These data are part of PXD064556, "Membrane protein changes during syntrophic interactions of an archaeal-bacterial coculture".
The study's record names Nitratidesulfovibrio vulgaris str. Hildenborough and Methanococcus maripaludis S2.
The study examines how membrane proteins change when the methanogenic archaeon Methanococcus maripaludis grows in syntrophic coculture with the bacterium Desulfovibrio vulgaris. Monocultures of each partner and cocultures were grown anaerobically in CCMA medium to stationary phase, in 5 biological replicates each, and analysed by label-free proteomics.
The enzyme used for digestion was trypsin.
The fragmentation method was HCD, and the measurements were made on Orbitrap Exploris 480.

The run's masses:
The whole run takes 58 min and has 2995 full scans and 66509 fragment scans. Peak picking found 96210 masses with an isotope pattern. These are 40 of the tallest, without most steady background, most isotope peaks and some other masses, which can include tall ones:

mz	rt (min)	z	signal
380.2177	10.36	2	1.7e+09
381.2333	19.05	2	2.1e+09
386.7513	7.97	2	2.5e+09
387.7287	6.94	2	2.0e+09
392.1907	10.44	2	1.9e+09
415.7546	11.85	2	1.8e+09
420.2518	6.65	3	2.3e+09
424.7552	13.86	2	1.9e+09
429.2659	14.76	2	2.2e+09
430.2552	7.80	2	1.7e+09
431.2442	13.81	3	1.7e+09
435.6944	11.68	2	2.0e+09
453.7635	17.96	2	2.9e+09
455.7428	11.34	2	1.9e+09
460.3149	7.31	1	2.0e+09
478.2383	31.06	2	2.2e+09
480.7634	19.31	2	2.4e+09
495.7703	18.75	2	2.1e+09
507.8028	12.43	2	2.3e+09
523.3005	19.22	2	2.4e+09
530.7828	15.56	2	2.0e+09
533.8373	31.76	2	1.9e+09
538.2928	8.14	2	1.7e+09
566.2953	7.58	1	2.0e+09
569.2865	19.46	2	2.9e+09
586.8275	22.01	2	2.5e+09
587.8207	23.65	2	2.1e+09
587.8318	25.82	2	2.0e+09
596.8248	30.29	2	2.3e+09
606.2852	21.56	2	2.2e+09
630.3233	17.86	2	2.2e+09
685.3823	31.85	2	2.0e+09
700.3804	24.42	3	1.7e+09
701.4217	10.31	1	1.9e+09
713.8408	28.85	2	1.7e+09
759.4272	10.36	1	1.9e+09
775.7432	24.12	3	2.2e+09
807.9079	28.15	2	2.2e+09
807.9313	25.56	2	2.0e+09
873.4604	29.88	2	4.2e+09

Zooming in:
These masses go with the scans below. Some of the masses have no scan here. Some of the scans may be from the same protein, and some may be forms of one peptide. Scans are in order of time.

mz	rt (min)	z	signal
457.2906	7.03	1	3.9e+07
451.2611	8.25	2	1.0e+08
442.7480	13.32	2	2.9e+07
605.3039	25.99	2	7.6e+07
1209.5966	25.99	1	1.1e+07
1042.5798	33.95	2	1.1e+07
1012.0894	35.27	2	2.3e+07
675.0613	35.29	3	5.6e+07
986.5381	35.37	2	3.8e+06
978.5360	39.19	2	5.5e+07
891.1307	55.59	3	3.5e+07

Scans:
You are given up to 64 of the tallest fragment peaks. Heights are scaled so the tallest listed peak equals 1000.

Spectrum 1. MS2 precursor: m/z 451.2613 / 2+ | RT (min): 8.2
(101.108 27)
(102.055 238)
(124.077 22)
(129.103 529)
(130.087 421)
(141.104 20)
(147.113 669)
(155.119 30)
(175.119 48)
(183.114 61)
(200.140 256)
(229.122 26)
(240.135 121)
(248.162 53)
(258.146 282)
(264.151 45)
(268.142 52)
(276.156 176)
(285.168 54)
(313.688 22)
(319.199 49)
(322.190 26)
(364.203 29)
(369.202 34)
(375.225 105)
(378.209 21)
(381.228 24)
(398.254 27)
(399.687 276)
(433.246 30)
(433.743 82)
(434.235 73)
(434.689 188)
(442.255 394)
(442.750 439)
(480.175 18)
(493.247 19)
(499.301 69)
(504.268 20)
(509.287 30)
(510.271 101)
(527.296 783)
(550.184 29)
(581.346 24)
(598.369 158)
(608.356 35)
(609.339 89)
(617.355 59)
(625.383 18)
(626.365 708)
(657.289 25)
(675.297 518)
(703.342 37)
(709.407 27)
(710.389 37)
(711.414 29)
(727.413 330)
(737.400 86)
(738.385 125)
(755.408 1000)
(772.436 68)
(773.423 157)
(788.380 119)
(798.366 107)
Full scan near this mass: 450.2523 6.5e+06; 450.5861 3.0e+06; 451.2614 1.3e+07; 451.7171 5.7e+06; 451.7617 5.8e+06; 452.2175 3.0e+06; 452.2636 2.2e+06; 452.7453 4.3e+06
Sequence: QRLEVEK
Match confidence: 0.99
Marked peaks: 147.11 y1 | 276.16 y2 | 375.23 y3 | 504.27 y4 | 617.36 y5 | 285.17 b2 | 398.25 b3 | 527.30 b4 | 264.15 b4^2 | 626.37 b5 | 313.69 b5^2 | 755.41 b6 | 378.21 b6^2 | 129.10 y1-H2O | 130.09 y1-NH3 | 258.15 y2-H2O | 268.14 b2-NH3 | 381.23 b3-NH3 | 509.29 b4-H2O | 510.27 b4-NH3 | 608.36 b5-H2O | 609.34 b5-NH3 | 737.40 b6-H2O | 738.39 b6-NH3 | 369.20 b6-H2O^2 | 499.30 a4 | 598.37 a5 | 727.41 a6 | 442.26 precursor-H2O^2 | 442.75 precursor-NH3^2 | 229.12 internal-EV | 101.11 imm. K | 102.06 imm. E

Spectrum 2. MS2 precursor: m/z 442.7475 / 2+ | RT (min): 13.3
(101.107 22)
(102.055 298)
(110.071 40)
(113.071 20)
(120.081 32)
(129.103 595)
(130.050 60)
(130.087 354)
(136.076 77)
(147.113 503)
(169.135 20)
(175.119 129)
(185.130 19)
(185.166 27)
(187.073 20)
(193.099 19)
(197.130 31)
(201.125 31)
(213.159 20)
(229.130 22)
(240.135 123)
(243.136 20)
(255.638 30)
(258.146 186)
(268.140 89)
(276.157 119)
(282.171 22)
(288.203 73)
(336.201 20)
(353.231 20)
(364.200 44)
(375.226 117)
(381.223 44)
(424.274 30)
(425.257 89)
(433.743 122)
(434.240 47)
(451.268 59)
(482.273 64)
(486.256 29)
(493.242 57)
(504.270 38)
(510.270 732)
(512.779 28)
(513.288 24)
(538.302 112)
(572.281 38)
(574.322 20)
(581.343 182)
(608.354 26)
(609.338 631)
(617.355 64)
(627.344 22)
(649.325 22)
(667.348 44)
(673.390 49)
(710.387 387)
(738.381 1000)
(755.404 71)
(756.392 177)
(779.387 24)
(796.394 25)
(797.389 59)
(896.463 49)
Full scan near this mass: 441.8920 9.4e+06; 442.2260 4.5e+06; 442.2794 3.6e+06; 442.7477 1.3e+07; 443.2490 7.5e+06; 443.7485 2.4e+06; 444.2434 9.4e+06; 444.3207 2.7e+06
Compared with scan 1, the neutral mass is about 17.03 Da lighter. Recurring here: scan 1's y1, y2, y3, y4 and y5. Shifted by that mass, divided by the ion's charge: scan 1's b2 to 268.14, b3 to 381.22, b4 to 510.27, b4^2 to 255.64, b5 to 609.34.
Sequence: (-17.03)-QRLEVEK
Match confidence: 0.99
Marked peaks: 147.11 y1 | 276.16 y2 | 375.23 y3 | 504.27 y4 | 617.36 y5 | 268.14 b2 | 381.22 b3 | 510.27 b4 | 255.64 b4^2 | 609.34 b5 | 738.38 b6 | 129.10 y1-H2O | 130.09 y1-NH3 | 258.15 y2-H2O | 486.26 y4-H2O | 364.20 b3-NH3 | 493.24 b4-NH3 | 353.23 a3 | 482.27 a4 | 581.34 a5 | 710.39 a6 | 433.74 precursor-H2O^2 | 243.14 internal-LE | 101.11 imm. K | 102.06 imm. E

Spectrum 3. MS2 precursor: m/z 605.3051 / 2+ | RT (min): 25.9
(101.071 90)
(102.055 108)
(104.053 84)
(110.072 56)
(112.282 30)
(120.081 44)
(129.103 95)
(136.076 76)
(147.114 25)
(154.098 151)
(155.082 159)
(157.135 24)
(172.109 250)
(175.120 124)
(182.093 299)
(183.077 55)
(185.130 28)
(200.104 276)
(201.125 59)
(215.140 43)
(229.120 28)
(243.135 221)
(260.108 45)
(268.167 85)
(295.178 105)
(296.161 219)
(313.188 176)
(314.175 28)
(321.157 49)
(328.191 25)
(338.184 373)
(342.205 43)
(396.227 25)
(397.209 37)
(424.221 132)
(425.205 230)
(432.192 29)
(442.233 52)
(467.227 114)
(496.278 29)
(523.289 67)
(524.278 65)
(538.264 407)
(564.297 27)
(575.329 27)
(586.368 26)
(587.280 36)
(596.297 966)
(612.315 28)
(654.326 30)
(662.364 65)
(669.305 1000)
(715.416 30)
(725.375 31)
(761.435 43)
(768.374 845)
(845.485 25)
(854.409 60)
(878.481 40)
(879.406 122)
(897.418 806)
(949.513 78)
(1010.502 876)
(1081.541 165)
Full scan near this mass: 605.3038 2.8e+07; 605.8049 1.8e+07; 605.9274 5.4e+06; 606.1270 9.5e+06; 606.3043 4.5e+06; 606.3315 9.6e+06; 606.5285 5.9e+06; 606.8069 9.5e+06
Sequence: QALEVMAEYR
Match confidence: 0.99
Marked peaks: 175.12 y1 | 338.18 y2 | 467.23 y3 | 538.26 y4 | 669.31 y5 | 768.37 y6 | 897.42 y7 | 1010.50 y8 | 1081.54 y9 | 200.10 b2 | 313.19 b3 | 442.23 b4 | 321.16 y2-NH3 | 879.41 y7-H2O | 182.09 b2-H2O | 183.08 b2-NH3 | 295.18 b3-H2O | 296.16 b3-NH3 | 424.22 b4-H2O | 425.21 b4-NH3 | 523.29 b5-H2O | 524.28 b5-NH3 | 654.33 b6-H2O | 854.41 b8-H2O | 101.07 a1 | 172.11 a2 | 596.30 precursor-H2O^2 | 157.14 internal-AL-CO | 185.13 internal-AL | 201.13 internal-EV-CO | 215.14 internal-LE-CO | 229.12 internal-EV | 243.14 internal-LE | 314.18 internal-ALE | 342.21 internal-LEV | 102.06 imm. E | 104.05 imm. M | 136.08 imm. Y
Looks chimeric with: MQAYEGLQLR (2+, m/z 604.81): 260.11 b2 | 586.37 y5 | 715.42 y6 | 878.48 y7 | 949.51 y8

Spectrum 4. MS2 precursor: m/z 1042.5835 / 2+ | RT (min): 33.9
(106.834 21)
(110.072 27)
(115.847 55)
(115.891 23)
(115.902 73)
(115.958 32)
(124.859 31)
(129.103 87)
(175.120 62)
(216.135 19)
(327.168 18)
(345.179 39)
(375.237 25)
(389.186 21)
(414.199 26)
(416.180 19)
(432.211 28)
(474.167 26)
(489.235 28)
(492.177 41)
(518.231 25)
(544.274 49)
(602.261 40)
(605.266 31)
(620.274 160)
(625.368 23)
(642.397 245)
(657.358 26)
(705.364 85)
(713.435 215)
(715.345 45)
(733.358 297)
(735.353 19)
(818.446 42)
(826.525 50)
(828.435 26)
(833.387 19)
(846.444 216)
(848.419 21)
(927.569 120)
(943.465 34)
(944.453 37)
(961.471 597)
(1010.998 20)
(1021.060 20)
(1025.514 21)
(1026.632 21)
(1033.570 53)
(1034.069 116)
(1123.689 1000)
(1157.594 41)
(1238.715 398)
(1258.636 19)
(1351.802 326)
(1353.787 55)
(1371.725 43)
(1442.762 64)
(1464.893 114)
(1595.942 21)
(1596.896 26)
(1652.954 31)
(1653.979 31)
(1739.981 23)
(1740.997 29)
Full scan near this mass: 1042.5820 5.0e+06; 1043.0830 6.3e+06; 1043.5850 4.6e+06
Sequence: KSESGMIIDPVTIAPGLTVR
Match confidence: 0.99
Marked peaks: 175.12 y1 | 375.24 y3 | 642.40 y6 | 713.44 y7 | 826.53 y8 | 927.57 y9 | 1026.63 y10 | 1123.69 y11 | 1238.72 y12 | 1351.80 y13 | 1464.89 y14 | 1595.94 y15 | 1652.95 y16 | 1739.98 y17 | 216.14 b2 | 345.18 b3 | 432.21 b4 | 489.24 b5 | 620.27 b6 | 733.36 b7 | 846.44 b8 | 961.47 b9 | 1157.59 b11 | 1258.64 b12 | 1371.73 b13 | 1442.76 b14 | 625.37 y6-NH3 | 327.17 b3-H2O | 414.20 b4-H2O | 602.26 b6-H2O | 715.35 b7-H2O | 828.44 b8-H2O | 943.47 b9-H2O | 944.45 b9-NH3 | 705.36 a7 | 818.45 a8 | 1033.57 precursor-H2O^2 | 1034.07 precursor-NH3^2 | 389.19 internal-SGMI | 1741.00 y17+i

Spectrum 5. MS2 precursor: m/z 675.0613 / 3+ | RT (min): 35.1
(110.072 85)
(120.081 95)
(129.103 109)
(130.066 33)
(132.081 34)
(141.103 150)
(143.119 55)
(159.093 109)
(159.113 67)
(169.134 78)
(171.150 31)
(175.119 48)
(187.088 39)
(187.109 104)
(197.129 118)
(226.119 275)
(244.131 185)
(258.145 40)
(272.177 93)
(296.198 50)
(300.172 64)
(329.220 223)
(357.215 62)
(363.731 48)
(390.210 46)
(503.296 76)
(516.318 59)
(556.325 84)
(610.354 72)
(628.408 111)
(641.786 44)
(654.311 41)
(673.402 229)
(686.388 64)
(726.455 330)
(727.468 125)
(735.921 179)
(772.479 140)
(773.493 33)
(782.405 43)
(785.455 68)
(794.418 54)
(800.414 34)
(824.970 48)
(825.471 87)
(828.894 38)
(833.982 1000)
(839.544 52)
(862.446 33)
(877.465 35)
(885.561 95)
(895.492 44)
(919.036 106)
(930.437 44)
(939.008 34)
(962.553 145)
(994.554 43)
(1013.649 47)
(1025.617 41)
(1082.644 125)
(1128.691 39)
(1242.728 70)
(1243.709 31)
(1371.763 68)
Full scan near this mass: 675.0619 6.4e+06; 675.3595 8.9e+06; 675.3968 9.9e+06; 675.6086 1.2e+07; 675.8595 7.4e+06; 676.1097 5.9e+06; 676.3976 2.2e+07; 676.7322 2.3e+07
Sequence: VSGLPVVENDKLVGILTNR
Match confidence: 0.99
Marked peaks: 175.12 y1 | 390.21 y3 | 503.30 y4 | 673.40 y6 | 772.48 y7 | 885.56 y8 | 1013.65 y9 | 1242.73 y11 | 1371.76 y12 | 686.39 y12^2 | 735.92 y13^2 | 785.46 y14^2 | 833.98 y15^2 | 919.04 y17^2 | 962.55 y18^2 | 187.11 b2 | 244.13 b3 | 357.22 b4 | 895.49 b9 | 556.33 y10-NH3^2 | 824.97 y15-H2O^2 | 825.47 y15-NH3^2 | 226.12 b3-H2O | 159.11 a2 | 329.22 a4 | 169.13 internal-PV-CO | 197.13 internal-PV | 258.15 internal-SGL | 296.20 internal-PVV | 654.31 internal-PVVEND
Looks chimeric with: LWQADHAEVWDKHGWIPLEVIR (4+, m/z 675.36): 300.17 b2 | 516.32 y4 | 726.46 y6 | 839.54 y7 | 1025.62 y8 | 1082.64 y9

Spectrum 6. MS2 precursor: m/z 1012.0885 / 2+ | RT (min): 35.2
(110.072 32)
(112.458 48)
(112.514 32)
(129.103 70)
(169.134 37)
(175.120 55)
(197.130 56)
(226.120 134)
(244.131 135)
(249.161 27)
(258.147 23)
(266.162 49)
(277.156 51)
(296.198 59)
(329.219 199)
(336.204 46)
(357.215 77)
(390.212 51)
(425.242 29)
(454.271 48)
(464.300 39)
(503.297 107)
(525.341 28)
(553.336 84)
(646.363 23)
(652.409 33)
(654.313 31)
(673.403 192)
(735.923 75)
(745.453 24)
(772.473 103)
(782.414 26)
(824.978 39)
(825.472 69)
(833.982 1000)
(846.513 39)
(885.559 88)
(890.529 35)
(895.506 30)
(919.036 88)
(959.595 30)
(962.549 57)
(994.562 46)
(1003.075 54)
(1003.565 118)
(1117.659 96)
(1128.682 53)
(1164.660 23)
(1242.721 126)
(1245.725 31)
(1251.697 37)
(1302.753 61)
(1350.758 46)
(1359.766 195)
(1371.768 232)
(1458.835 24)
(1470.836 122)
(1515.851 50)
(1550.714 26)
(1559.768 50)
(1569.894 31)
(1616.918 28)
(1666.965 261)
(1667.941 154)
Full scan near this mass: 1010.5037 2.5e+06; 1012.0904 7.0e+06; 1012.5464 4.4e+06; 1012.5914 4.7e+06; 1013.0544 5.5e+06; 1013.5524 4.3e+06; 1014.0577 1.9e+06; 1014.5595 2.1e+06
Same neutral mass as scan 5, at another charge and at about the same time. Recurring here: scan 5's y7, y8, y11, y12, y13^2, y15^2, y17^2 and y18^2.
Sequence: VSGLPVVENDKLVGILTNR
Match confidence: 0.99
Marked peaks: 175.12 y1 | 390.21 y3 | 503.30 y4 | 673.40 y6 | 772.47 y7 | 885.56 y8 | 1128.68 y10 | 1242.72 y11 | 1371.77 y12 | 1470.84 y13 | 735.92 y13^2 | 1569.89 y14 | 1666.97 y15 | 833.98 y15^2 | 890.53 y16^2 | 919.04 y17^2 | 962.55 y18^2 | 244.13 b3 | 357.22 b4 | 454.27 b5 | 553.34 b6 | 652.41 b7 | 1251.70 b12 | 1350.76 b13 | 824.98 y15-H2O^2 | 825.47 y15-NH3^2 | 226.12 b3-H2O | 329.22 a4 | 525.34 a6 | 1003.08 precursor-H2O^2 | 1003.57 precursor-NH3^2 | 169.13 internal-PV-CO | 197.13 internal-PV | 258.15 internal-SGL | 296.20 internal-PVV | 425.24 internal-PVVE | 654.31 internal-PVVEND
Looks chimeric with: IYMTGVGGQGTLTATTLLAR (2+, m/z 1012.55): 277.16 b2 | 846.51 y8 | 959.60 y9 | 1117.66 y11 | 1245.73 y12 | 1302.75 y13 | 1359.77 y14 | 1458.84 y15 | 1515.85 y16

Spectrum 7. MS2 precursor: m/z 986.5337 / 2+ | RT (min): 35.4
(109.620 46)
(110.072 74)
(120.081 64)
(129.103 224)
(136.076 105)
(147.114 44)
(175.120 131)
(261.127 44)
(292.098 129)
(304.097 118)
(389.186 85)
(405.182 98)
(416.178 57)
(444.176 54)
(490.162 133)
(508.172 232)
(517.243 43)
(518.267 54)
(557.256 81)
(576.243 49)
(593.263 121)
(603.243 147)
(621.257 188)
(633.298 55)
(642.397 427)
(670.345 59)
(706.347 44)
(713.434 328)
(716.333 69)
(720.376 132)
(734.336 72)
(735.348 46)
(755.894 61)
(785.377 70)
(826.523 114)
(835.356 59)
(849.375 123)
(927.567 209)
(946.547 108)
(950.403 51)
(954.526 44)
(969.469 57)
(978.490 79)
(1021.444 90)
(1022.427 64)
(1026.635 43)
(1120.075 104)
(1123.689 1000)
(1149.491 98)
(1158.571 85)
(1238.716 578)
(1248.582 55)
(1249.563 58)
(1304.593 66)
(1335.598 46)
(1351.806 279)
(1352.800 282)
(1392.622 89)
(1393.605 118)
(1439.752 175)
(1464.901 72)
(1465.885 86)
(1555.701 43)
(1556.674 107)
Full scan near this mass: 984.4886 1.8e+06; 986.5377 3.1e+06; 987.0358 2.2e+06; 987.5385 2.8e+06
Relative to scan 4, this peptide measures about 112.10 Da lighter. The peaks in common include that scan's y6, y7, y8, y9, y10, y11, y12 and y13. Moved by the same mass: scan 4's b6 to 508.17 (b5 here), b7 to 621.26 (b6 here), b8 to 734.34 (b7 here), b9 to 849.38 (b8 here).
Sequence: SESGM(+15.99)IIDPVTIAPGLTVR
Match confidence: 0.99
Marked peaks: 175.12 y1 | 642.40 y6 | 713.43 y7 | 826.52 y8 | 927.57 y9 | 1026.64 y10 | 1123.69 y11 | 1238.72 y12 | 1351.81 y13 | 508.17 b5 | 621.26 b6 | 734.34 b7 | 849.38 b8 | 444.18 b5-CH4SO | 490.16 b5-H2O | 557.26 b6-CH4SO | 603.24 b6-H2O | 670.35 b7-CH4SO | 716.33 b7-H2O | 785.38 b8-CH4SO | 593.26 a6 | 706.35 a7 | 954.53 precursor-CH4SO^2 | 261.13 internal-M(+15.99)I | 292.10 internal-SGM(+15.99) | 405.18 internal-SGM(+15.99)I | 1352.80 y13+i

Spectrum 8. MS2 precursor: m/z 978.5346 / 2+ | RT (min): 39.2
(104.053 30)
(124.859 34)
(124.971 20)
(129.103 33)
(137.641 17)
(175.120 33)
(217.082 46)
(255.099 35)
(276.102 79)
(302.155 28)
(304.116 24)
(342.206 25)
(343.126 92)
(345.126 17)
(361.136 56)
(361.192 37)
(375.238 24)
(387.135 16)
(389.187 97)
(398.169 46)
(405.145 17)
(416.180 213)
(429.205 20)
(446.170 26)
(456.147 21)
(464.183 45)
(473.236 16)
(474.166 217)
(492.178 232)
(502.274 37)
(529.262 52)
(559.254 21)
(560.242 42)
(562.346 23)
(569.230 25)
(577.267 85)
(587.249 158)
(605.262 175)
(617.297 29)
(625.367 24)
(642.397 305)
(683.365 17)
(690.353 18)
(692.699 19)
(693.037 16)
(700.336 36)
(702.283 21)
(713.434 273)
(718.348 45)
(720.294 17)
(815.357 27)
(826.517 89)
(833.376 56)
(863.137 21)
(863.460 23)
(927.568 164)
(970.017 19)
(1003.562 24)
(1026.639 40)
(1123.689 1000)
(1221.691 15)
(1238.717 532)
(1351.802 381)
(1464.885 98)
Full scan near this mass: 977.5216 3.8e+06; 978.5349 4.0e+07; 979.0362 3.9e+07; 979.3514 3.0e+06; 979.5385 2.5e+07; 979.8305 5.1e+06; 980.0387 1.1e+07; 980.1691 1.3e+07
Compared with scan 7, the neutral mass is about 16.00 Da lighter. The peaks in common include scan 7's y6, y7, y8, y9, y10, y11, y12 and y13. Moved by the same mass: that scan's b5 to 492.18, b6 to 605.26, b7 to 718.35, b8 to 833.38.
Sequence: SESGMIIDPVTIAPGLTVR
Match confidence: 0.99
Marked peaks: 175.12 y1 | 375.24 y3 | 642.40 y6 | 713.43 y7 | 826.52 y8 | 927.57 y9 | 1026.64 y10 | 1123.69 y11 | 562.35 y11^2 | 1238.72 y12 | 1351.80 y13 | 1464.89 y14 | 217.08 b2 | 304.12 b3 | 361.14 b4 | 492.18 b5 | 605.26 b6 | 718.35 b7 | 833.38 b8 | 625.37 y6-NH3 | 1221.69 y12-NH3 | 343.13 b4-H2O | 474.17 b5-H2O | 587.25 b6-H2O | 700.34 b7-H2O | 815.36 b8-H2O | 464.18 a5 | 577.27 a6 | 690.35 a7 | 970.02 precursor-NH3^2 | 276.10 internal-SGM | 302.16 internal-GMI | 342.21 internal-IID | 389.19 internal-SGMI | 405.15 internal-ESGM | 104.05 imm. M

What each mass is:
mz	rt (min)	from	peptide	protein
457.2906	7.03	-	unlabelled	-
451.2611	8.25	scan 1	QRLEVEK	guaB
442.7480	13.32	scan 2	(-17.03)-QRLEVEK	guaB
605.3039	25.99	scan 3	QALEVMAEYR	guaB
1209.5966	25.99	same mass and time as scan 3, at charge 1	QALEVMAEYR	guaB
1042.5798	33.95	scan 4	KSESGMIIDPVTIAPGLTVR	guaB
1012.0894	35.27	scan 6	VSGLPVVENDKLVGILTNR	guaB
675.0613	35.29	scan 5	VSGLPVVENDKLVGILTNR	guaB
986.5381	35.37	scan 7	SESGM(+15.99)IIDPVTIAPGLTVR	guaB
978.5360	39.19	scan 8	SESGMIIDPVTIAPGLTVR	guaB
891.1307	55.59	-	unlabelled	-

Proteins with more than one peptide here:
- Scans 1, 2, 3, 4, 5, 6, 7 and 8: 5 peptides of Inosine-5'-monophosphate dehydrogenase (guaB, Q72D85, Nitratidesulfovibrio vulgaris). These scans cover residues 79-85 and 88-136 of its 485 residues.